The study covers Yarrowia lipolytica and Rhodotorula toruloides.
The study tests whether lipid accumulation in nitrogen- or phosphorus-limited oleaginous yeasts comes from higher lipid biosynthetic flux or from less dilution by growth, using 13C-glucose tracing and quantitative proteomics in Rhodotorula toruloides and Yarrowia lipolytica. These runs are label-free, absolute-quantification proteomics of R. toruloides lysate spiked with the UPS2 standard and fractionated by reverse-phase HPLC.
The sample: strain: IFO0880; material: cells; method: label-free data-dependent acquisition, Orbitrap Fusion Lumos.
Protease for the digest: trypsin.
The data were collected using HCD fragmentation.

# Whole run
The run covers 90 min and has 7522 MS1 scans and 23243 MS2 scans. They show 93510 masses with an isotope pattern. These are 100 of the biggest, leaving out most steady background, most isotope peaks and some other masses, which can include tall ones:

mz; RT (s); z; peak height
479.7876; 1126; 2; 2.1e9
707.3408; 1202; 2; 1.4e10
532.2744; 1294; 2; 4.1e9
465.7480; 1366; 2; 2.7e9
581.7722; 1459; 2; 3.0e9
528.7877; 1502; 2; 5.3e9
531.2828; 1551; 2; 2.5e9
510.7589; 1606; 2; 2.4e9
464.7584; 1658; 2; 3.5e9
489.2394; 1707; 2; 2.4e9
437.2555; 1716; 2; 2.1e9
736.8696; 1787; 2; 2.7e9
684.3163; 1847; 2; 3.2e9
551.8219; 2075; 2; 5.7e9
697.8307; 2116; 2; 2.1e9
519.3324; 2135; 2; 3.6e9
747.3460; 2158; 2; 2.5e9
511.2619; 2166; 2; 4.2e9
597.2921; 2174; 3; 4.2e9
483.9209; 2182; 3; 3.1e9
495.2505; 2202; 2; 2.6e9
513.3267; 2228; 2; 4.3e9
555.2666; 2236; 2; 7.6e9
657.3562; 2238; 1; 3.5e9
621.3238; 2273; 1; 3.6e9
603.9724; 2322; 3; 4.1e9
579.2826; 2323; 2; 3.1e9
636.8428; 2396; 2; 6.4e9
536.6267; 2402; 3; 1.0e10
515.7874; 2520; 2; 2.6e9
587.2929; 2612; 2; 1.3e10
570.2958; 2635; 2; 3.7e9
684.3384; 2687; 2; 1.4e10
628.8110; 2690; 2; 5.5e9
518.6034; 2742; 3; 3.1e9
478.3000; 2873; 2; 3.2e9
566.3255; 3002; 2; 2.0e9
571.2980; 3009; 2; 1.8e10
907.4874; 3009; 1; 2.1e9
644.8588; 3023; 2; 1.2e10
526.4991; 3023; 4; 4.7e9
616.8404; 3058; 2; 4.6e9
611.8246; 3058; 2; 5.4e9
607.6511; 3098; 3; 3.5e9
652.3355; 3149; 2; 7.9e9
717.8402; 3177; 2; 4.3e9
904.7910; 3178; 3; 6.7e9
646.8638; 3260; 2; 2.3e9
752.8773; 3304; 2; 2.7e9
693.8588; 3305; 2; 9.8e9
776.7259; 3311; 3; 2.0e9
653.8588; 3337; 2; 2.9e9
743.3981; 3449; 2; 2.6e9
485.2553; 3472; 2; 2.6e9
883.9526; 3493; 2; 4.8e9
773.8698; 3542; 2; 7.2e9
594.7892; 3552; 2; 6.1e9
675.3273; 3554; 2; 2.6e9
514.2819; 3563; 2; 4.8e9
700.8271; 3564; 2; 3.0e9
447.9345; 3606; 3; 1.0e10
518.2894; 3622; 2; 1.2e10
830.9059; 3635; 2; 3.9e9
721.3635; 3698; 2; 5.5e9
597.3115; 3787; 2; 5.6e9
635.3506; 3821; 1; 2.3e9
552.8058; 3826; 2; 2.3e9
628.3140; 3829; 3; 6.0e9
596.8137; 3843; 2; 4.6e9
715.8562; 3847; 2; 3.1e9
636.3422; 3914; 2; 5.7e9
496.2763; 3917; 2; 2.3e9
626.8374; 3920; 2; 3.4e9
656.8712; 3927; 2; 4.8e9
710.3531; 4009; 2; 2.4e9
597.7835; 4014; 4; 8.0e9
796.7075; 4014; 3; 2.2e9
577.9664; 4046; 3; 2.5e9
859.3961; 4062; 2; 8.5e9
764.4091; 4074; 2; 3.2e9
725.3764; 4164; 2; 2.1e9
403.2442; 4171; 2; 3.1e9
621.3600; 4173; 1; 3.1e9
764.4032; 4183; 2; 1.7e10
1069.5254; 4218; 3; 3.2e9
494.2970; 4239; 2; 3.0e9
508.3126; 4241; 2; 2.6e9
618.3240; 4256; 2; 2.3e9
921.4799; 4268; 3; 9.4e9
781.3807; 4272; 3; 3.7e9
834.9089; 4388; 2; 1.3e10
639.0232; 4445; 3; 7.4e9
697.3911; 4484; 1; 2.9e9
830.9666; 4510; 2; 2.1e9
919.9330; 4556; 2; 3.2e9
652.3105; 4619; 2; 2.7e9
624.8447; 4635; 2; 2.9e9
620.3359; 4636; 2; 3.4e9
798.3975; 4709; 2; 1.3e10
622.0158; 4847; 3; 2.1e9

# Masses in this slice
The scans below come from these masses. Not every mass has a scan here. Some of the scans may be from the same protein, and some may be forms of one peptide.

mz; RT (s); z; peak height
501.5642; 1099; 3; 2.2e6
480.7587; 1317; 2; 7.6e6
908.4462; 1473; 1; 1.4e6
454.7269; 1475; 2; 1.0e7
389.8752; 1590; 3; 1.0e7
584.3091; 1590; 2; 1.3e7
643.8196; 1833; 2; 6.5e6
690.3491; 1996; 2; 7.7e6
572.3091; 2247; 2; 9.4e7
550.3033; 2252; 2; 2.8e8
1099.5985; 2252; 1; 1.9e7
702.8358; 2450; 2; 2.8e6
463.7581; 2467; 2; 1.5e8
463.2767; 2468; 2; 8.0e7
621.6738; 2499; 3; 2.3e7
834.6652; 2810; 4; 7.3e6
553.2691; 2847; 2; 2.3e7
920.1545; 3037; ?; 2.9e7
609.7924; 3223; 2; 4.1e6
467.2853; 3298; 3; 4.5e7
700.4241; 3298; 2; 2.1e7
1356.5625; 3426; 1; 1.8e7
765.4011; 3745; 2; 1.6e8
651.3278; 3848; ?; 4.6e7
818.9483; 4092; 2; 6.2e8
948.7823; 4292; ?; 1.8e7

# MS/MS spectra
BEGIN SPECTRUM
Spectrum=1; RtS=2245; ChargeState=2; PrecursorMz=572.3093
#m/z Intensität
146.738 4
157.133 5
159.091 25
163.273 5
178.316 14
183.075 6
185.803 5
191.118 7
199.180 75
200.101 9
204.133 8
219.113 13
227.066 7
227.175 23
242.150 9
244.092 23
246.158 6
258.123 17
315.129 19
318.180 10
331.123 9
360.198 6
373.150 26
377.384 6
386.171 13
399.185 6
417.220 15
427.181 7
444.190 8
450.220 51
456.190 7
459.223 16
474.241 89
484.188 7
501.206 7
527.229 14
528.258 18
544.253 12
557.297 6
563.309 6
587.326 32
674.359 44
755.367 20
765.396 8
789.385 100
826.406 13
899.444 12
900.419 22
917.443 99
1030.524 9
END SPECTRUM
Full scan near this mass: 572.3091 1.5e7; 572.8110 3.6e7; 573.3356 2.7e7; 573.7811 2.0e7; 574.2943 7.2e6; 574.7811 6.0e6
Ions assigned: 246.16 y2 +AR | 360.20 y3 +N | 417.22 y4 +G | 474.24 y5 +G | 587.33 y6 +L | 674.36 y7 +S | 789.39 y8 +D | 917.44 y9 +Q | 459.22 y9++ | 1030.52 y10 +L | 227.18 b2 +LL | 557.30 b5 +QDS | 899.44 y9-H2O | 900.42 y9-NH3 | 450.22 y9-H2O++ | 199.18 a2 | 563.31 precursor-H2O++ | 242.15 int(LQ) | 244.09 int(QD) | 331.12 int(QDS)
Peptide: LLQDSLGGNAR, firm, 99%
Protein: BY PROTMAP: gi|472587622|gb|EMS25118.1| kinesin family member 4/7/21/27 [Rhodosporidium toruloides NP11] gi|647398671|emb|CDR42794.1| RHTO0S07e04192g1_1 [Rhodosporidium toruloides] (FGENESH: predicted gene_7.112, A0A0K3CKY8)

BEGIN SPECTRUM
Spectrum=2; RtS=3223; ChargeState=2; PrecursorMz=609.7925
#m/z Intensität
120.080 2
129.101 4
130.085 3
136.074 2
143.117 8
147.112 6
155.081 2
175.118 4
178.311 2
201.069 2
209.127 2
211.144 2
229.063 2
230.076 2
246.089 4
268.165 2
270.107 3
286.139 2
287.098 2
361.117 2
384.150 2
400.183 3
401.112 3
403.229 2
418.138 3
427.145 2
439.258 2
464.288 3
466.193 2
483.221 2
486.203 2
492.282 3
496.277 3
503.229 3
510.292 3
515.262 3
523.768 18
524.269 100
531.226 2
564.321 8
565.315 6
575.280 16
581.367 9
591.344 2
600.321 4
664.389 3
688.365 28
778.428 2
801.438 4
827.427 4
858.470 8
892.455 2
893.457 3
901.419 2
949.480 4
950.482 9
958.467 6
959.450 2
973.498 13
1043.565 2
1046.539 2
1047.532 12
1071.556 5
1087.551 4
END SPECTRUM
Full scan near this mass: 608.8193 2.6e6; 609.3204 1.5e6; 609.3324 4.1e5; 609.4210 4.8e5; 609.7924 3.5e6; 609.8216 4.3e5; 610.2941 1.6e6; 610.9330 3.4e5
Ions assigned: 175.12 y1 +R | 403.23 y3 +VE | 575.28 y5 +GD | 688.37 y6 +L | 801.44 y7 +I | 858.47 y8 +G | 973.50 y9 +D | 1087.55 y10 +N | 246.09 b2 +MN | 361.12 b3 +D | 418.14 b4 +G | 531.23 b5 +I | 229.06 b2-NH3 | 401.11 b4-NH3 | 503.23 a5 | 286.14 int(DGI) | 287.10 int(NDG) | 400.18 int(NDGI)
Peptide: MNDGILGDVER, firm, 99%
Protein: BY PROTMAP: gi|472587622|gb|EMS25118.1| kinesin family member 4/7/21/27 [Rhodosporidium toruloides NP11] gi|647398671|emb|CDR42794.1| RHTO0S07e04192g1_1 [Rhodosporidium toruloides] (FGENESH: predicted gene_7.112, A0A0K3CKY8)

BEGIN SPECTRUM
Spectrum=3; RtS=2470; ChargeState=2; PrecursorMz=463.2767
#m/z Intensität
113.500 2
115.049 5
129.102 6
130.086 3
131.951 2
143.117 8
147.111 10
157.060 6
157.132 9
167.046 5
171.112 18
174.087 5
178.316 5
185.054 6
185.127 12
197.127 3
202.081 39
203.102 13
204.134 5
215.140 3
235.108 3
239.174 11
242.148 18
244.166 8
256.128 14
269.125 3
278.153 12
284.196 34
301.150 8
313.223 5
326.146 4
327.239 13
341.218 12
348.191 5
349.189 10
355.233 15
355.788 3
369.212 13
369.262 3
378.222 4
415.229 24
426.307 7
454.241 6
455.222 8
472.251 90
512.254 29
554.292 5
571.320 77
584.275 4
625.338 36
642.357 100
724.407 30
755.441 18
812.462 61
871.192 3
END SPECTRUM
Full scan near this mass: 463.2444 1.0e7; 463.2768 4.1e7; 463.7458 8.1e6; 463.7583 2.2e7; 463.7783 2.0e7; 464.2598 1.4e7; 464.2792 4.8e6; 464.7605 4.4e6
Ions assigned: 147.11 y1 +K | 204.13 y2 +G | 415.23 y4 +PN | 472.25 y5 +G | 571.32 y6 +V | 642.36 y7 +A | 755.44 y8 +L | 378.22 y8++ | 812.46 y9 +G | 171.11 b2 +LG | 284.20 b3 +L | 355.23 b4 +A | 129.10 y1-H2O | 130.09 y1-NH3 | 301.15 y3-NH3 | 455.22 y5-NH3 | 554.29 y6-NH3 | 625.34 y7-NH3 | 143.12 a2 | 327.24 a4 | 157.13 int(LA-CO) | 185.13 int(LA) | 242.15 int(GLA) | 269.13 int(GPN) | 326.15 int(GPNG) | 341.22 int(GLAV)
Peptide: LGLAVGPNGK, firm, 99%
Protein: BY PROTMAP: gi|472581179|gb|EMS18928.1| signal sequence receptor alpha chain [Rhodosporidium toruloides NP11] gi|647402825|emb|CDR49026.1| RHTO0S22e01552g1_1 [Rhodosporidium toruloides] (FGENESH: predicted gene_15.151, A0A0K3CMZ9)

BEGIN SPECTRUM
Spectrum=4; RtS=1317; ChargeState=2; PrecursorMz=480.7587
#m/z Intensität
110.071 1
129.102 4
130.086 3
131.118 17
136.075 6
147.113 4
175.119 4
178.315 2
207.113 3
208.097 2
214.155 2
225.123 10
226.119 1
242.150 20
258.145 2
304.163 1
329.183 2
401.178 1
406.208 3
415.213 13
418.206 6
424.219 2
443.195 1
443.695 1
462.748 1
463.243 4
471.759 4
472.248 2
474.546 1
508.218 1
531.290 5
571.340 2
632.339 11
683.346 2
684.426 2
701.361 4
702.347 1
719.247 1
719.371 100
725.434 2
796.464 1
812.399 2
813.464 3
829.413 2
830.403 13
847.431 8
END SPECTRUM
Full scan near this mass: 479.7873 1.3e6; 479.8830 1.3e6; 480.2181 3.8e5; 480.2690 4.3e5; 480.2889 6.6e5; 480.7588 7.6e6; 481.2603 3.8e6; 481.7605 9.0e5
Ions assigned: 175.12 y1 +R | 304.16 y2 +E | 418.21 y3 +N | 531.29 y4 +L | 632.34 y5 +T | 719.37 y6 +S | 847.43 y7 +Q | 424.22 y7++ | 242.15 b2 +LQ | 329.18 b3 +S | 401.18 y3-NH3 | 701.36 y6-H2O | 702.35 y6-NH3 | 829.41 y7-H2O | 830.40 y7-NH3 | 415.21 y7-H2O++ | 225.12 b2-NH3 | 214.16 a2 | 471.76 precursor-H2O++ | 472.25 precursor-NH3++
Peptide: LQSTLNER, firm, 99%
Protein: BY PROTMAP: gi|472587622|gb|EMS25118.1| kinesin family member 4/7/21/27 [Rhodosporidium toruloides NP11] gi|647398671|emb|CDR42794.1| RHTO0S07e04192g1_1 [Rhodosporidium toruloides] (FGENESH: predicted gene_7.112, A0A0K3CKY8)

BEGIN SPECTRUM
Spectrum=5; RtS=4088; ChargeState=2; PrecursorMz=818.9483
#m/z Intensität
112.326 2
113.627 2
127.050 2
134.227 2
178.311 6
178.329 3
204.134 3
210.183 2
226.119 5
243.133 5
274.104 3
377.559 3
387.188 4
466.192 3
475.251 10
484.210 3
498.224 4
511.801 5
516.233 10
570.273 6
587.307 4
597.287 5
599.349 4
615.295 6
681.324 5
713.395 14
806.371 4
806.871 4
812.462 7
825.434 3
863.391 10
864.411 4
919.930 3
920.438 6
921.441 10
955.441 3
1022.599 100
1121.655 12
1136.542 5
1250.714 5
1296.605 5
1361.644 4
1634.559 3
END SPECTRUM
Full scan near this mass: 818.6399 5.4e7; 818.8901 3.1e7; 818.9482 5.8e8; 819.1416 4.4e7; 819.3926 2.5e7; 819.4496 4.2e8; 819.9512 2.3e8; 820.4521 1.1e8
Ions assigned: 204.13 y2 +GK | 599.35 y7 | 713.40 y9 +GG | 812.46 y10 +V | 1022.60 y12 +PI | 511.80 y12++ | 1121.66 y13 +V | 1250.71 y14 +E | 274.10 b3 +GSE | 387.19 b4 +L | 516.23 b5 +E | 615.30 b6 +V | 825.43 b8 +PI | 127.05 b2-H2O | 498.22 b5-H2O | 597.29 b6-H2O | 587.31 a6 | 226.12 int(PGA) | 243.13 int(EL)
Peptide: GSELEVPIVGGPGAAVGK, good, 90%
Protein: Proteophosphoglycan ppg4 (FGENESH: predicted gene_6.415, A0A0K3CGD1)

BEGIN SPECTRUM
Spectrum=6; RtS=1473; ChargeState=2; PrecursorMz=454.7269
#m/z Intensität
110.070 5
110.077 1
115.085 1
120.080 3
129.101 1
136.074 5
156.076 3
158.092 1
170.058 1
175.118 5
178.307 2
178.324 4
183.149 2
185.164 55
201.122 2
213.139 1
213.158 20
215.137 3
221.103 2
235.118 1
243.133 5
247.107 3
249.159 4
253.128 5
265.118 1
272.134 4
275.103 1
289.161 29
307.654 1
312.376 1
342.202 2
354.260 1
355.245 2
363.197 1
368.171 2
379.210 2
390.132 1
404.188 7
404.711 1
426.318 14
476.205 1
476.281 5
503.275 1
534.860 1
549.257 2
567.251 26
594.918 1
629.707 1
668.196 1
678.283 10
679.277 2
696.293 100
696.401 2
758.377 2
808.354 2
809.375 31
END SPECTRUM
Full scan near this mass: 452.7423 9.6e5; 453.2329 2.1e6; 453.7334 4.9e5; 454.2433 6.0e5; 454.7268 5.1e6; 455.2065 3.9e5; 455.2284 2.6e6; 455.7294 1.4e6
Ions assigned: 175.12 y1 +R | 289.16 y2 +N | 404.19 y3 +D | 567.25 y4 +Y | 696.29 y5 +E | 809.38 y6 +L | 213.16 b2 +VL | 342.20 b3 +E | 158.09 y1-NH3 | 272.13 y2-NH3 | 678.28 y5-H2O | 185.16 a2 | 215.14 int(LE-CO) | 243.13 int(LE) | 136.07 Imm-Y
Peptide: VLEYDNR, firm, 99%
Protein: Proteophosphoglycan ppg4 (FGENESH: predicted gene_6.415, A0A0K3CGD1)

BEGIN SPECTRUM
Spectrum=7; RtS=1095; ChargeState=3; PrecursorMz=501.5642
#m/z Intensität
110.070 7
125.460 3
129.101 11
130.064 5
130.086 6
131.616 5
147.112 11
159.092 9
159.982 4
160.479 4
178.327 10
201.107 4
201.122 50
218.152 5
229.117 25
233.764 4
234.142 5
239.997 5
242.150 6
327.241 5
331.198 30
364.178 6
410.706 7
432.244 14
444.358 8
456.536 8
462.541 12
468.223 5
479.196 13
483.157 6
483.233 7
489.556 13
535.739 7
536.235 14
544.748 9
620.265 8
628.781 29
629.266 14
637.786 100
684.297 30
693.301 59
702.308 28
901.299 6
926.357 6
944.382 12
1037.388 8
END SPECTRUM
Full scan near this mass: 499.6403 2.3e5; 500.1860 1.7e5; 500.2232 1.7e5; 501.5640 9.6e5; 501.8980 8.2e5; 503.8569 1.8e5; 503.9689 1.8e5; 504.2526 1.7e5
Ions assigned: 147.11 y1 +K | 234.14 y2 +S | 331.20 y3 +P | 432.24 y4 +T | 410.71 y8++ | 468.22 y9++ +D | 544.75 y10++ +H(+15.99) | 637.79 y11++ +W | 702.31 y12++ +E | 229.12 b2 +VE | 129.10 y1-H2O | 130.09 y1-NH3 | 535.74 y10-H2O++ | 536.24 y10-NH3++ | 628.78 y11-H2O++ | 629.27 y11-NH3++ | 693.30 y12-H2O++ | 201.12 a2 | 110.07 Imm-H | 159.09 Imm-W
Peptide: VEWH(+15.99)DGGHHTPSK, fair, 65%; alternatively VEW(+15.99)HDGGHHTPSK, speculative, 5%
The site of the modification is ambiguous.
Protein: RHTO0S04e01508g1_1 (RHTO0S_04e01508g, A0A061APM9), if the peptide is right

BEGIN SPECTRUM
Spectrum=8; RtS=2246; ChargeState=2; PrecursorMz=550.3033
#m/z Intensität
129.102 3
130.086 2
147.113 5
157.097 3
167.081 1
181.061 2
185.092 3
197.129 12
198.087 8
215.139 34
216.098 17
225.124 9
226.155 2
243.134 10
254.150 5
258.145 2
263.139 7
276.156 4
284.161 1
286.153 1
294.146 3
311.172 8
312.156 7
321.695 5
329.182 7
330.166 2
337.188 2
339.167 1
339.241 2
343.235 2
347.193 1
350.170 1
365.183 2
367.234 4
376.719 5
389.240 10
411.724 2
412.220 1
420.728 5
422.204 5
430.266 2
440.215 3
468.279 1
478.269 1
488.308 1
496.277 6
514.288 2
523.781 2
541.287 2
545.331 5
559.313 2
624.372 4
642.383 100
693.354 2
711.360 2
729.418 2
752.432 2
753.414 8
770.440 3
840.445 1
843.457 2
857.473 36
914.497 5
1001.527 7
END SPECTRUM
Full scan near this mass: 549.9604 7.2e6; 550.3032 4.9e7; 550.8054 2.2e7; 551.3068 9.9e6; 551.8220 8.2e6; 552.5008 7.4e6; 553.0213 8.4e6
Ions assigned: 147.11 y1 +K | 276.16 y2 +E | 389.24 y3 +L | 488.31 y4 +V | 545.33 y5 +G | 642.38 y6 +P | 321.70 y6++ | 770.44 y7 +Q | 857.47 y8 +S | 243.13 b2 +EL | 330.17 b3 +S | 129.10 y1-H2O | 130.09 y1-NH3 | 258.15 y2-H2O | 624.37 y6-H2O | 752.43 y7-H2O | 753.41 y7-NH3 | 376.72 y7-H2O++ | 840.45 y8-NH3 | 420.73 y8-NH3++ | 225.12 b2-H2O | 312.16 b3-H2O | 440.22 b4-H2O | 693.35 b7-H2O | 215.14 a2 | 157.10 int(GV) | 198.09 int(SQ-H2O) | 216.10 int(SQ) | 254.15 int(PGV) | 311.17 int(LSQ-H2O) | 329.18 int(LSQ) | 367.23 int(PGVL) | 496.28 int(PGVLE)
Peptide: ELSQPGVLEK, firm, 99%
Protein: Glycerol-3-phosphate dehydrogenase [NAD(+)] (FGENESH: predicted gene_6.87, A0A0K3CC60)

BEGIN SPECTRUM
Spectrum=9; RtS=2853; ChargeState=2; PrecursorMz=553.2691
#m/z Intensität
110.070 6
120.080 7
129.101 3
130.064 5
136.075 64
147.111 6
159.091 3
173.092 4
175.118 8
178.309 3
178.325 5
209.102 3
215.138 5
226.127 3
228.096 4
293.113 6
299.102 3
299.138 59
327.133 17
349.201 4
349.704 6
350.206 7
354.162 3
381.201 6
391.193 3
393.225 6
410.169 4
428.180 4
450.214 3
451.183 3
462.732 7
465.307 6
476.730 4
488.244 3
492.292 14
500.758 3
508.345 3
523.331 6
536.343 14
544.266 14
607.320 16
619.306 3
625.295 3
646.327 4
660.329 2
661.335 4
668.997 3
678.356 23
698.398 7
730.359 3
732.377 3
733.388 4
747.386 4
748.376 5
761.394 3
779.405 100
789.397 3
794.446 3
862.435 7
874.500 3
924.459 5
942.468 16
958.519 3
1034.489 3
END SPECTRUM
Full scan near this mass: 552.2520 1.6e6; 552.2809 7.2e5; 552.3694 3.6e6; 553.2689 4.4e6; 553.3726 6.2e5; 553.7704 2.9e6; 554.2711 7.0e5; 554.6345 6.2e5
Ions assigned: 175.12 y1 +R | 393.23 y3 +AF | 492.29 y4 +V | 607.32 y5 +D | 678.36 y6 +A | 779.41 y7 +T | 942.47 y8 +Y | 327.13 b2 +YY | 428.18 b3 +T | 661.34 y6-NH3 | 761.39 y7-H2O | 381.20 y7-H2O++ | 924.46 y8-H2O | 462.73 y8-H2O++ | 410.17 b3-H2O | 299.14 a2 | 544.27 precursor-H2O++ | 173.09 int(TA) | 451.18 int(YTAD) | 120.08 Imm-F | 136.08 Imm-Y
Peptide: YYTADVAFR, firm, 99%
Protein: Alpha/gamma-adaptin-binding protein p34 (AAT19DRAFT_10404, A0A2T0A0L0)

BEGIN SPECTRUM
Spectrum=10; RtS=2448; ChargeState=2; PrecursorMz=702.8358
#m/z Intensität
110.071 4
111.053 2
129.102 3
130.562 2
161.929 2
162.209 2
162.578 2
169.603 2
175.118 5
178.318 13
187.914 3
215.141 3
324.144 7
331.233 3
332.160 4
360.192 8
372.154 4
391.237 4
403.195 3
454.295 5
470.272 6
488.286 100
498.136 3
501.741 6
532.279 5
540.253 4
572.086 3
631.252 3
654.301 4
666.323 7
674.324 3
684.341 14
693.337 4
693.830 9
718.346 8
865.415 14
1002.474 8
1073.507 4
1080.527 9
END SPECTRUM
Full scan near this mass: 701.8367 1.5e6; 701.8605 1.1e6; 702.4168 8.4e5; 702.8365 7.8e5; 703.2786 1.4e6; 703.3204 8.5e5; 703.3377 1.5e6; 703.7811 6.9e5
Ions assigned: nothing assigned
Peptide: unknown

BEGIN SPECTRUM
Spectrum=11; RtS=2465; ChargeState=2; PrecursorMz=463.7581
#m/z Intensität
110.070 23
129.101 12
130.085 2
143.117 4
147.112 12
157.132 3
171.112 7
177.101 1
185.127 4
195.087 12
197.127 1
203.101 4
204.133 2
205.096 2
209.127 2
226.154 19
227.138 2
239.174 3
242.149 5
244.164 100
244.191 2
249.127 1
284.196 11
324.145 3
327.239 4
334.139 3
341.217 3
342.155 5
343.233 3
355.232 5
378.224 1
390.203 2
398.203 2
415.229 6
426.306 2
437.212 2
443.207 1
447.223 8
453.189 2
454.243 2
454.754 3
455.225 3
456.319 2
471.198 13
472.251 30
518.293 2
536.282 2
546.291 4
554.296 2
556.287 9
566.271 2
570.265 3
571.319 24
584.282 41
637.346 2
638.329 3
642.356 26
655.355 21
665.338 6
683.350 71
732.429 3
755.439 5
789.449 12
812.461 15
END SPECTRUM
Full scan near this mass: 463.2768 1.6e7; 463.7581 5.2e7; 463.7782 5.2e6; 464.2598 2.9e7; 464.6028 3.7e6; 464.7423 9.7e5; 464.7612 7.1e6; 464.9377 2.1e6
Ions assigned: 147.11 y1 +K | 244.16 y2 +P | 343.23 y3 +V | 456.32 y4 +L | 732.43 y6 +FE | 789.45 y7 +G | 195.09 b2 +HG | 342.16 b3 +F | 471.20 b4 +E | 584.28 b5 +L | 683.35 b6 +V | 129.10 y1-H2O | 130.09 y1-NH3 | 226.15 y2-H2O | 227.14 y2-NH3 | 324.15 b3-H2O | 453.19 b4-H2O | 566.27 b5-H2O | 665.34 b6-H2O | 556.29 a5 | 655.36 a6 | 454.75 precursor-H2O++ | 177.10 int(GF-CO) | 197.13 int(VP) | 205.10 int(GF) | 334.14 int(GFE) | 390.20 int(FEL) | 447.22 int(GFEL) | 110.07 Imm-H
Peptide: HGFELVPK, firm, 99%
Protein: Proteophosphoglycan ppg4 (FGENESH: predicted gene_6.415, A0A0K3CGD1)
Likely co-fragmented peptide: LGLAVGPNGK (2+, m/z 463.28): 171.11 b2 | 204.13 y2 | 284.20 b3 | 355.23 b4 | 415.23 y4 | 472.25 y5 | 571.32 y6 | 642.36 y7 | 755.44 y8 | 812.46 y9

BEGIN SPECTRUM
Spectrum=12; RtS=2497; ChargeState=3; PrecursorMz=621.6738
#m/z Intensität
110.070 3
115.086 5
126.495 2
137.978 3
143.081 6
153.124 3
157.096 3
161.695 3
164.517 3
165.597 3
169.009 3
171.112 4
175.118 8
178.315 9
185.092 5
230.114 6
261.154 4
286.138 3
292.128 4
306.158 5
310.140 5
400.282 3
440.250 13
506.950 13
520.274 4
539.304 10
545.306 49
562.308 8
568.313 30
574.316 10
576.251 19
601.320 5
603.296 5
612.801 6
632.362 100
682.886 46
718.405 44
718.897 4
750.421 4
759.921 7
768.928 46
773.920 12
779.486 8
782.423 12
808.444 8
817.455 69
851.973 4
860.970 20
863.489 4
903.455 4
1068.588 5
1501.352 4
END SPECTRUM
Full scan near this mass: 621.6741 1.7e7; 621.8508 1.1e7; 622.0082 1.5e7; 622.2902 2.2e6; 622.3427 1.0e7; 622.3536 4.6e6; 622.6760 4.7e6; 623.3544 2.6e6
Ions assigned: 175.12 y1 +R | 632.36 y12++ | 682.89 y13++ +T | 718.41 y14++ +A | 768.93 y15++ +T | 817.46 y16++ +P | 545.31 y16+++ | 860.97 y17++ +S | 574.32 y17+++ | 143.08 b2 +AA | 230.11 b3 +S | 759.92 y15-H2O++ | 808.44 y16-H2O++ | 851.97 y17-H2O++ | 115.09 a2 | 157.10 int(SP-CO) | 185.09 int(SP) | 286.14 int(SPT)
Peptide: AASPTATPGSSRPPSPLLR, good, 90%
Protein: Glycerol-3-phosphate dehydrogenase [NAD(+)] (FGENESH: predicted gene_6.87, A0A0K3CC60)

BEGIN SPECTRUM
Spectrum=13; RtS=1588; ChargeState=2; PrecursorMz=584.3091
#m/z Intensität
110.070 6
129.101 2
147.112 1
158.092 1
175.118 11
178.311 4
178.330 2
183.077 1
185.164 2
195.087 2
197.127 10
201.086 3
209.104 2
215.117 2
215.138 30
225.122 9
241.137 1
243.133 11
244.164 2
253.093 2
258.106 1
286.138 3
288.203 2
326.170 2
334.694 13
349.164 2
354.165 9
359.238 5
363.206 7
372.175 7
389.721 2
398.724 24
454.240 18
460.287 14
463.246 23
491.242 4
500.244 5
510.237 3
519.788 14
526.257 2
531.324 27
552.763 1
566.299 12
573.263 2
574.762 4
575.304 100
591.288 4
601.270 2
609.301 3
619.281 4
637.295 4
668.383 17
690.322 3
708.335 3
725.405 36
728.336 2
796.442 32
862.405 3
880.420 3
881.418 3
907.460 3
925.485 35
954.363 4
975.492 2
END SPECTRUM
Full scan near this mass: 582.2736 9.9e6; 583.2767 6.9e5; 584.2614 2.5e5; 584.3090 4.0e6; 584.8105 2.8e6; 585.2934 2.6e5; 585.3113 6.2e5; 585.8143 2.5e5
Ions assigned: 175.12 y1 +R | 288.20 y2 +L | 359.24 y3 +A | 460.29 y4 +T | 531.32 y5 +A | 668.38 y6 +H | 334.69 y6++ | 725.41 y7 +G | 363.21 y7++ | 796.44 y8 +A | 398.72 y8++ | 925.49 y9 +E | 463.25 y9++ | 519.79 y10++ +L | 243.13 b2 +EL | 372.18 b3 +E | 637.30 b6 +AGH | 708.34 b7 +A | 880.42 b9 +TA | 158.09 y1-NH3 | 389.72 y8-H2O++ | 454.24 y9-H2O++ | 225.12 b2-H2O | 354.17 b3-H2O | 619.28 b6-H2O | 690.32 b7-H2O | 862.41 b9-H2O | 975.49 b10-H2O | 215.14 a2 | 609.30 a6 | 575.30 precursor-H2O++ | 183.08 int(EA-H2O) | 195.09 int(GH) | 201.09 int(EA) | 209.10 int(HA) | 258.11 int(EAG) | 110.07 Imm-H
Peptide: ELEAGHATALR, firm, 99%
Protein: BY PROTMAP: gi|472587622|gb|EMS25118.1| kinesin family member 4/7/21/27 [Rhodosporidium toruloides NP11] gi|647398671|emb|CDR42794.1| RHTO0S07e04192g1_1 [Rhodosporidium toruloides] (FGENESH: predicted gene_7.112, A0A0K3CKY8)

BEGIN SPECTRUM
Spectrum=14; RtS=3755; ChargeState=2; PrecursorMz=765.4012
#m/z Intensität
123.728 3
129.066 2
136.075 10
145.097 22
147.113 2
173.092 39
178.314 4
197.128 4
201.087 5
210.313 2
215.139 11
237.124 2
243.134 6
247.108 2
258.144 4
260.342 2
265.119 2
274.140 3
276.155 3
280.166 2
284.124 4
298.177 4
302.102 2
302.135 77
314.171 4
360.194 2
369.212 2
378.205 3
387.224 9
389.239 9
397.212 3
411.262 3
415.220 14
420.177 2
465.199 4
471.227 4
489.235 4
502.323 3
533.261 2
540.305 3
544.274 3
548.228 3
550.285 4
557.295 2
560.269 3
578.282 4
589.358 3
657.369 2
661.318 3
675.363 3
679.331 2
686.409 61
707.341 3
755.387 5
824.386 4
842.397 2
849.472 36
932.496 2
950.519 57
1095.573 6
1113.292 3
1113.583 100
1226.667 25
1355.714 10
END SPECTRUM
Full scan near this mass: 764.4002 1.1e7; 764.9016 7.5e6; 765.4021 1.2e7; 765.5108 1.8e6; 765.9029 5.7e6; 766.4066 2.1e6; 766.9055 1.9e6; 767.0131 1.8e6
Ions assigned: 147.11 y1 +K | 276.16 y2 +E | 389.24 y3 +I | 502.32 y4 +I | 589.36 y5 +S | 686.41 y6 +P | 849.47 y7 +Y | 950.52 y8 +T | 1113.58 y9 +Y | 557.30 y9++ | 1226.67 y10 +I | 1355.71 y11 +E | 173.09 b2 +TA | 302.14 b3 +E | 415.22 b4 +I | 578.28 b5 +Y | 679.33 b6 +T | 842.40 b7 +Y | 258.14 y2-H2O | 1095.57 y9-H2O | 284.12 b3-H2O | 397.21 b4-H2O | 560.27 b5-H2O | 661.32 b6-H2O | 824.39 b7-H2O | 145.10 a2 | 274.14 a3 | 387.22 a4 | 550.29 a5 | 201.09 int(AE) | 215.14 int(EI-CO) | 237.12 int(YT-CO) | 243.13 int(EI) | 247.11 int(YT-H2O) | 265.12 int(YT) | 280.17 int(PSI-H2O) | 298.18 int(PSI) | 314.17 int(AEI) | 360.19 int(IYT-H2O) | 378.21 int(IYT) | 411.26 int(PSII) | 540.31 int(PSIIE) | 136.08 Imm-Y
Peptide: TAEIYTYPSIIEK at M+2, firm, 99%
Protein: Glycerol-3-phosphate dehydrogenase [NAD(+)] (FGENESH: predicted gene_6.87, A0A0K3CC60)

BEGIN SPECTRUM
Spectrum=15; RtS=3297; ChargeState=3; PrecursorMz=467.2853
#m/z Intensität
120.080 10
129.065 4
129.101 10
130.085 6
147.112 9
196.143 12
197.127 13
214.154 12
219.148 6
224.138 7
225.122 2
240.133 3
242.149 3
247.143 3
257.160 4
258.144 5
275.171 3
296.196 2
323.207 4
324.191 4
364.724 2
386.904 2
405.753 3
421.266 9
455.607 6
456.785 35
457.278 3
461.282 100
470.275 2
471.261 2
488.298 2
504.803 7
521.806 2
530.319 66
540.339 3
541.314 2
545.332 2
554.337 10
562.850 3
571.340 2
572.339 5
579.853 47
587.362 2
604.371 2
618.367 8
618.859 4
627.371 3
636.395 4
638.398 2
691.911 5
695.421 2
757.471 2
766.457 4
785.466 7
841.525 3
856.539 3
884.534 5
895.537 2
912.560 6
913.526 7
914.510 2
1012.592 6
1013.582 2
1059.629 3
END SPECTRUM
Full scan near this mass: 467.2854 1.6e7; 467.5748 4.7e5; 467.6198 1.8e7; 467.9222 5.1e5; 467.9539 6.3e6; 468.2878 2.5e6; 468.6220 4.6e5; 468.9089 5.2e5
Ions assigned: 147.11 y1 +K | 275.17 y2 +Q | 572.34 y5 +PTV | 364.72 y6++ +R | 841.53 y7 +L | 421.27 y7++ | 912.56 y8 +A | 456.79 y8++ | 1059.63 y9 +F | 530.32 y9++ | 579.85 y10++ +V | 386.90 y10+++ | 636.40 y11++ +I | 242.15 b2 +QI | 627.37 b11++ | 129.10 y1-H2O | 130.09 y1-NH3 | 257.16 y2-H2O | 258.14 y2-NH3 | 457.28 y4-H2O | 895.54 y8-NH3 | 521.81 y9-NH3++ | 571.34 y10-NH3++ | 224.14 b2-H2O | 225.12 b2-NH3 | 323.21 b3-H2O | 324.19 b3-NH3 | 470.28 b4-H2O | 471.26 b4-NH3 | 541.31 b5-H2O | 405.75 b7-H2O++ | 504.80 b9-H2O++ | 618.37 b11-H2O++ | 618.86 b11-NH3++ | 214.15 a2 | 461.28 precursor-H2O+++ | 219.15 int(VF-CO) | 247.14 int(VF) | 488.30 int(FALR) | 120.08 Imm-F
Peptide: QIVFALRPTVQK, firm, 99%
Protein: Proteophosphoglycan ppg4 (FGENESH: predicted gene_6.415, A0A0K3CGD1)

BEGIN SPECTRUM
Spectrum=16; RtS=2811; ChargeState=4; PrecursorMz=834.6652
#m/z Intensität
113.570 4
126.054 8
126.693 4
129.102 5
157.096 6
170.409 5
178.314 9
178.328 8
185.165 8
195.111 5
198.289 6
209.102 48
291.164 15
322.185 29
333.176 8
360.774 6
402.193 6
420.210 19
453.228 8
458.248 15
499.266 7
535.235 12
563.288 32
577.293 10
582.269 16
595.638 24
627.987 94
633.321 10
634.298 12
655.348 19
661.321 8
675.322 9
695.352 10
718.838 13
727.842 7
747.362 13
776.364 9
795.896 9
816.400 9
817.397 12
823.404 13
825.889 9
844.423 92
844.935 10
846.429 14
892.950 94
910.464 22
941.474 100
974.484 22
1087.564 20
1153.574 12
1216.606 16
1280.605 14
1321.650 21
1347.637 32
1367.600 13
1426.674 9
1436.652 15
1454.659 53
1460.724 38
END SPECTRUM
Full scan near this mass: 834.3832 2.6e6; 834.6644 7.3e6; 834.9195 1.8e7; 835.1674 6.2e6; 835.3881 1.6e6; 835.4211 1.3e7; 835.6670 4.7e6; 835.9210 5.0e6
Ions assigned: 458.25 y3 +PWR | 1153.57 y10 | 577.29 y10++ | 1321.65 y12 +PA | 661.32 y12++ | 747.36 y14++ +AT | 795.90 y15++ +P | 844.42 y16++ +P | 563.29 y16+++ | 892.95 y17++ +P | 595.64 y17+++ | 941.47 y18++ +P | 627.99 y18+++ | 1460.72 y30++ | 655.35 b7 | 910.46 b10 +PAS | 1280.61 b14 | 1454.66 b16 +SS | 727.84 b16++ | 776.36 b17++ +P | 675.32 b15-H2O++ | 1436.65 b16-H2O | 718.84 b16-H2O++ | 1426.67 a16 | 195.11 int(PP)
Peptide: TRTGAPAPASPDSASSPPPPATPAPSSSSHIPWR, good, 90%
Protein: Alpha/gamma-adaptin-binding protein p34 (AAT19DRAFT_10404, A0A2T0A0L0)

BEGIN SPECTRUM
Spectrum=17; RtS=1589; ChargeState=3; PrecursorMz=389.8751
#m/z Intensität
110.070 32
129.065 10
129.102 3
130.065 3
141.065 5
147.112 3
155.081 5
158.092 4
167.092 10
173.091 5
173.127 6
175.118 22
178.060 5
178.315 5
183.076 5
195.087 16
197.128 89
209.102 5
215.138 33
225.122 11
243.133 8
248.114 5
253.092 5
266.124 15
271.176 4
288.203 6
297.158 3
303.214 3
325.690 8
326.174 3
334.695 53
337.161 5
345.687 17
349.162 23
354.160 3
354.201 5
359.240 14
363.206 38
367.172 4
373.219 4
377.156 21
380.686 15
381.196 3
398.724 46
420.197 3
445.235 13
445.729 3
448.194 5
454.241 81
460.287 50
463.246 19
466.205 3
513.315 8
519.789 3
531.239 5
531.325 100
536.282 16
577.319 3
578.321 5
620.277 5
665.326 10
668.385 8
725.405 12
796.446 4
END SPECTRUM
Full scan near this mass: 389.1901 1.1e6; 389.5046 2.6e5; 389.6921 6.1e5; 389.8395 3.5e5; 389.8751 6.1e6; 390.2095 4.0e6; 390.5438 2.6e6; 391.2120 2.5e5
The same neutral mass as scan 13, at another charge and at about the same time. Recurring here: scan 13's y6, y6++, y7, y7++, y8, y8++, y9++ and y10++.
Ions assigned: 175.12 y1 +R | 288.20 y2 +L | 359.24 y3 +A | 460.29 y4 +T | 531.33 y5 +A | 668.39 y6 +H | 334.70 y6++ | 725.41 y7 +G | 363.21 y7++ | 796.45 y8 +A | 398.72 y8++ | 463.25 y9++ +E | 519.79 y10++ +L | 243.13 b2 +EL | 158.09 y1-NH3 | 271.18 y2-NH3 | 513.32 y5-H2O | 325.69 y6-H2O++ | 354.20 y7-H2O++ | 454.24 y9-H2O++ | 225.12 b2-H2O | 215.14 a2 | 129.07 int(AG) | 155.08 int(AT-H2O) | 167.09 int(GH-CO) | 173.09 int(AT) | 195.09 int(GH) | 209.10 int(HA) | 266.12 int(AGH) | 337.16 int(AGHA) | 367.17 int(GHAT) | 110.07 Imm-H
Peptide: ELEAGHATALR, firm, 99%
Protein: BY PROTMAP: gi|472587622|gb|EMS25118.1| kinesin family member 4/7/21/27 [Rhodosporidium toruloides NP11] gi|647398671|emb|CDR42794.1| RHTO0S07e04192g1_1 [Rhodosporidium toruloides] (FGENESH: predicted gene_7.112, A0A0K3CKY8)

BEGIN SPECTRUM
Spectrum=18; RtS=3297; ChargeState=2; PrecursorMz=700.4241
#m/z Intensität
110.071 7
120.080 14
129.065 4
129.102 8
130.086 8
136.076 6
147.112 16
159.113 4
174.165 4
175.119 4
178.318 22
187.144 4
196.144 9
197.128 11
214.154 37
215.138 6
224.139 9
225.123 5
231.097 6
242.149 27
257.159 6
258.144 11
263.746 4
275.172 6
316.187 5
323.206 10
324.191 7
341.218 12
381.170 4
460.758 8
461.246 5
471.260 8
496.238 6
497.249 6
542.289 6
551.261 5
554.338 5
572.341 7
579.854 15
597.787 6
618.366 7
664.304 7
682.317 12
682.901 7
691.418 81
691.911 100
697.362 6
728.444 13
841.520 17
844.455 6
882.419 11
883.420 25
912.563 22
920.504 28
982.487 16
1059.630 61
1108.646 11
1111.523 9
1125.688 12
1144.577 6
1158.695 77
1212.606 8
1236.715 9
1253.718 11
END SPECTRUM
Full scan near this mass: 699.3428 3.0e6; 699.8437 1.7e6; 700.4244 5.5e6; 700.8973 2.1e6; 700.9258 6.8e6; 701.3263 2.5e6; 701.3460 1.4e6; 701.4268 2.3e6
The same neutral mass as scan 15, at another charge and at about the same time. The peaks in common include that scan's b2, y1, y2, y5, y7, y8, y9 and y10++.
Ions assigned: 147.11 y1 +K | 275.17 y2 +Q | 572.34 y5 +PTV | 728.44 y6 +R | 841.52 y7 +L | 912.56 y8 +A | 1059.63 y9 +F | 1158.70 y10 +V | 579.85 y10++ | 242.15 b2 +QI | 341.22 b3 +V | 1125.69 b10 | 1253.72 b11 +Q | 129.10 y1-H2O | 130.09 y1-NH3 | 257.16 y2-H2O | 258.14 y2-NH3 | 554.34 y5-H2O | 224.14 b2-H2O | 225.12 b2-NH3 | 323.21 b3-H2O | 324.19 b3-NH3 | 471.26 b4-NH3 | 542.29 b5-NH3 | 1108.65 b10-NH3 | 1236.72 b11-NH3 | 618.37 b11-H2O++ | 214.15 a2 | 691.42 precursor-H2O++ | 691.91 precursor-NH3++ | 120.08 Imm-F
Peptide: QIVFALRPTVQK, firm, 99%
Protein: Proteophosphoglycan ppg4 (FGENESH: predicted gene_6.415, A0A0K3CGD1)

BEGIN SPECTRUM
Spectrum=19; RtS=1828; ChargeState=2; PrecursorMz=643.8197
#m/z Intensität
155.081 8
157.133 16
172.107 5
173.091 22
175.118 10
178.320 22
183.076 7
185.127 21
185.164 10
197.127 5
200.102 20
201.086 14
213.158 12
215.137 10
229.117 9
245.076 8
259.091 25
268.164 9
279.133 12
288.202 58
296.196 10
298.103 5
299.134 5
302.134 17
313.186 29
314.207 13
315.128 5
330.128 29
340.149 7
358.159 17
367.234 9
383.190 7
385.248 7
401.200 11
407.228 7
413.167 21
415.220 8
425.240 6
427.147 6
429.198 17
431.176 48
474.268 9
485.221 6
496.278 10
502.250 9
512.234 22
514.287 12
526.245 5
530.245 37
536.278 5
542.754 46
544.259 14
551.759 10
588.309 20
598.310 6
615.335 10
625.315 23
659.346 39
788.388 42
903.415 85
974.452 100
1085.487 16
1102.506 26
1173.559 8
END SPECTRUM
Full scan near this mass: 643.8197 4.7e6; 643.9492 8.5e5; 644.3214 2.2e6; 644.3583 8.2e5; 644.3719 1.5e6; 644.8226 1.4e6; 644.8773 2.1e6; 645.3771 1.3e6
Ions assigned: 175.12 y1 +R | 288.20 y2 +L | 474.27 y4 +AD | 588.31 y5 +N | 659.35 y6 +A | 788.39 y7 +E | 903.42 y8 +D | 974.45 y9 +A | 1102.51 y10 +Q | 551.76 y10++ | 185.13 b2 +LA | 313.19 b3 +Q | 1085.49 y10-NH3 | 542.75 y10-H2O++ | 157.13 a2 | 172.11 int(AQ-CO) | 173.09 int(EA-CO) | 183.08 int(EA-H2O) | 200.10 int(AQ) | 201.09 int(EA) | 229.12 int(DL) | 245.08 int(DE) | 315.13 int(QAD)
Peptide: LAQADEANADLR, firm, 99%
Protein: BY PROTMAP: gi|472587622|gb|EMS25118.1| kinesin family member 4/7/21/27 [Rhodosporidium toruloides NP11] gi|647398671|emb|CDR42794.1| RHTO0S07e04192g1_1 [Rhodosporidium toruloides] (FGENESH: predicted gene_7.112, A0A0K3CKY8)

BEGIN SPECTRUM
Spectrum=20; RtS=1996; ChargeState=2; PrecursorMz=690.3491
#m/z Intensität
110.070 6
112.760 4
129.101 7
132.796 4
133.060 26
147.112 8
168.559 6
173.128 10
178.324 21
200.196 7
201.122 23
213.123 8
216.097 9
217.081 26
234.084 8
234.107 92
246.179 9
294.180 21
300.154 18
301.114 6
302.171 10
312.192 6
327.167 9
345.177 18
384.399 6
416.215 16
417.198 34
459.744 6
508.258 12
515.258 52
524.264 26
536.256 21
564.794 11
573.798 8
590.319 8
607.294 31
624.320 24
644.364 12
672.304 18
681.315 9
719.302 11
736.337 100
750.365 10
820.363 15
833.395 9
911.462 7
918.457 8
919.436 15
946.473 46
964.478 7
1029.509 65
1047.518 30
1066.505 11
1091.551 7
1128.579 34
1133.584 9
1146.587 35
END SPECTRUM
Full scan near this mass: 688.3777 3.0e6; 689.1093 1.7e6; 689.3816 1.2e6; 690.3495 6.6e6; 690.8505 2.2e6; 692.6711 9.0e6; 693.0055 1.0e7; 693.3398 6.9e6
Ions assigned: 133.06 y1 +N | 234.11 y2 +T | 644.36 y6 | 536.26 b5 | 607.29 b6 +A | 736.34 b7 +E | 833.40 b8 +P | 417.20 b8++ | 946.47 b9 +I | 1047.52 b10 +T | 524.26 b10++ | 1146.59 b11 +V | 573.80 b11++ | 624.32 b12++ +T | 216.10 y2-H2O | 217.08 y2-NH3 | 416.22 y4-H2O | 719.30 b7-NH3 | 1029.51 b10-H2O | 515.26 b10-H2O++ | 1128.58 b11-H2O | 564.79 b11-H2O++ | 508.26 a5 | 173.13 int(TV-CO) | 201.12 int(TV) | 294.18 int(PIT-H2O) | 302.17 int(TVT) | 312.19 int(PIT) | 110.07 Imm-H
Peptide: VNNHAAEPITVTN, firm, 99%
Protein: BY PROTMAP: gi|472581179|gb|EMS18928.1| signal sequence receptor alpha chain [Rhodosporidium toruloides NP11] gi|647402825|emb|CDR49026.1| RHTO0S22e01552g1_1 [Rhodosporidium toruloides] (FGENESH: predicted gene_15.151, A0A0K3CMZ9)

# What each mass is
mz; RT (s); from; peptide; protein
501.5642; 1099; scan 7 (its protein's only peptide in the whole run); VEWH(+15.99)DGGHHTPSK (uncertain); RHTO0S04e01508g1_1 (A0A061APM9), if the peptide is right (rests on one peptide)
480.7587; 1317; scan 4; LQSTLNER; BY PROTMAP: gi|472587622|gb|EMS25118.1| kinesin family member 4/7/21/27 [Rhodosporidium toruloides NP11] gi|647398671|emb|CDR42794.1| RHTO0S07e04192g1_1 [Rhodosporidium toruloides] (A0A0K3CKY8)
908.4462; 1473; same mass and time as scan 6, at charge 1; VLEYDNR; Proteophosphoglycan ppg4 (A0A0K3CGD1)
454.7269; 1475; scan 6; VLEYDNR; Proteophosphoglycan ppg4 (A0A0K3CGD1)
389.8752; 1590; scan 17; ELEAGHATALR; BY PROTMAP: gi|472587622|gb|EMS25118.1| kinesin family member 4/7/21/27 [Rhodosporidium toruloides NP11] gi|647398671|emb|CDR42794.1| RHTO0S07e04192g1_1 [Rhodosporidium toruloides] (A0A0K3CKY8)
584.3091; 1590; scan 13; ELEAGHATALR; BY PROTMAP: gi|472587622|gb|EMS25118.1| kinesin family member 4/7/21/27 [Rhodosporidium toruloides NP11] gi|647398671|emb|CDR42794.1| RHTO0S07e04192g1_1 [Rhodosporidium toruloides] (A0A0K3CKY8)
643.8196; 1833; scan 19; LAQADEANADLR; BY PROTMAP: gi|472587622|gb|EMS25118.1| kinesin family member 4/7/21/27 [Rhodosporidium toruloides NP11] gi|647398671|emb|CDR42794.1| RHTO0S07e04192g1_1 [Rhodosporidium toruloides] (A0A0K3CKY8)
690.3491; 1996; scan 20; VNNHAAEPITVTN; BY PROTMAP: gi|472581179|gb|EMS18928.1| signal sequence receptor alpha chain [Rhodosporidium toruloides NP11] gi|647402825|emb|CDR49026.1| RHTO0S22e01552g1_1 [Rhodosporidium toruloides] (A0A0K3CMZ9)
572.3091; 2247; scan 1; LLQDSLGGNAR; BY PROTMAP: gi|472587622|gb|EMS25118.1| kinesin family member 4/7/21/27 [Rhodosporidium toruloides NP11] gi|647398671|emb|CDR42794.1| RHTO0S07e04192g1_1 [Rhodosporidium toruloides] (A0A0K3CKY8)
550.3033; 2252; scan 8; ELSQPGVLEK; Glycerol-3-phosphate dehydrogenase [NAD(+)] (A0A0K3CC60)
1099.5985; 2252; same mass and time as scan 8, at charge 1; ELSQPGVLEK; Glycerol-3-phosphate dehydrogenase [NAD(+)] (A0A0K3CC60)
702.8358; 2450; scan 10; unlabelled; -
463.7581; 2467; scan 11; HGFELVPK; Proteophosphoglycan ppg4 (A0A0K3CGD1)
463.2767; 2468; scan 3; LGLAVGPNGK; BY PROTMAP: gi|472581179|gb|EMS18928.1| signal sequence receptor alpha chain [Rhodosporidium toruloides NP11] gi|647402825|emb|CDR49026.1| RHTO0S22e01552g1_1 [Rhodosporidium toruloides] (A0A0K3CMZ9)
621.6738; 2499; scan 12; AASPTATPGSSRPPSPLLR; Glycerol-3-phosphate dehydrogenase [NAD(+)] (A0A0K3CC60)
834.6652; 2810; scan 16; TRTGAPAPASPDSASSPPPPATPAPSSSSHIPWR; Alpha/gamma-adaptin-binding protein p34 (A0A2T0A0L0)
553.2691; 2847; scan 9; YYTADVAFR; Alpha/gamma-adaptin-binding protein p34 (A0A2T0A0L0)
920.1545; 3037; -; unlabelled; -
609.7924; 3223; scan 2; MNDGILGDVER; BY PROTMAP: gi|472587622|gb|EMS25118.1| kinesin family member 4/7/21/27 [Rhodosporidium toruloides NP11] gi|647398671|emb|CDR42794.1| RHTO0S07e04192g1_1 [Rhodosporidium toruloides] (A0A0K3CKY8)
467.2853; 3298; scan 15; QIVFALRPTVQK; Proteophosphoglycan ppg4 (A0A0K3CGD1)
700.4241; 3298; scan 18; QIVFALRPTVQK; Proteophosphoglycan ppg4 (A0A0K3CGD1)
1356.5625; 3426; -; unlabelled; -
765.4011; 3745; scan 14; TAEIYTYPSIIEK at M+2; Glycerol-3-phosphate dehydrogenase [NAD(+)] (A0A0K3CC60)
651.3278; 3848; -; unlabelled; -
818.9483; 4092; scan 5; GSELEVPIVGGPGAAVGK; Proteophosphoglycan ppg4 (A0A0K3CGD1)
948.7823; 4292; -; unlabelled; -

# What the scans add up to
- Scans 1, 2, 4, 13, 17 and 19: 5 peptides of BY PROTMAP: gi|472587622|gb|EMS25118.1| kinesin family member 4/7/21/27 [Rhodosporidium toruloides NP11] gi|647398671|emb|CDR42794.1| RHTO0S07e04192g1_1 [Rhodosporidium toruloides] (FGENESH: predicted gene_7.112, A0A0K3CKY8). These scans cover residues 146-156, 419-429, 681-692, 1026-1033 and 1268-1278 of its 2243 residues.
- Scans 3 and 20: 2 peptides of BY PROTMAP: gi|472581179|gb|EMS18928.1| signal sequence receptor alpha chain [Rhodosporidium toruloides NP11] gi|647402825|emb|CDR49026.1| RHTO0S22e01552g1_1 [Rhodosporidium toruloides] (FGENESH: predicted gene_15.151, A0A0K3CMZ9). These scans cover residues 54-66 and 89-98 of its 253 residues.
- Scans 5, 6, 11, 15 and 18: 4 peptides of Proteophosphoglycan ppg4 (FGENESH: predicted gene_6.415, A0A0K3CGD1). These scans cover residues 185-191, 334-345 and 354-379 of its 411 residues.
- Scans 8, 12 and 14: 3 peptides of Glycerol-3-phosphate dehydrogenase [NAD(+)] (FGENESH: predicted gene_6.87, A0A0K3CC60). These scans cover residues 51-69, 252-261 and 278-290 of its 494 residues.
- Scans 9 and 16: 2 peptides of Alpha/gamma-adaptin-binding protein p34 (AAT19DRAFT_10404, A0A2T0A0L0). These scans cover residues 36-69 and 74-82 of its 431 residues.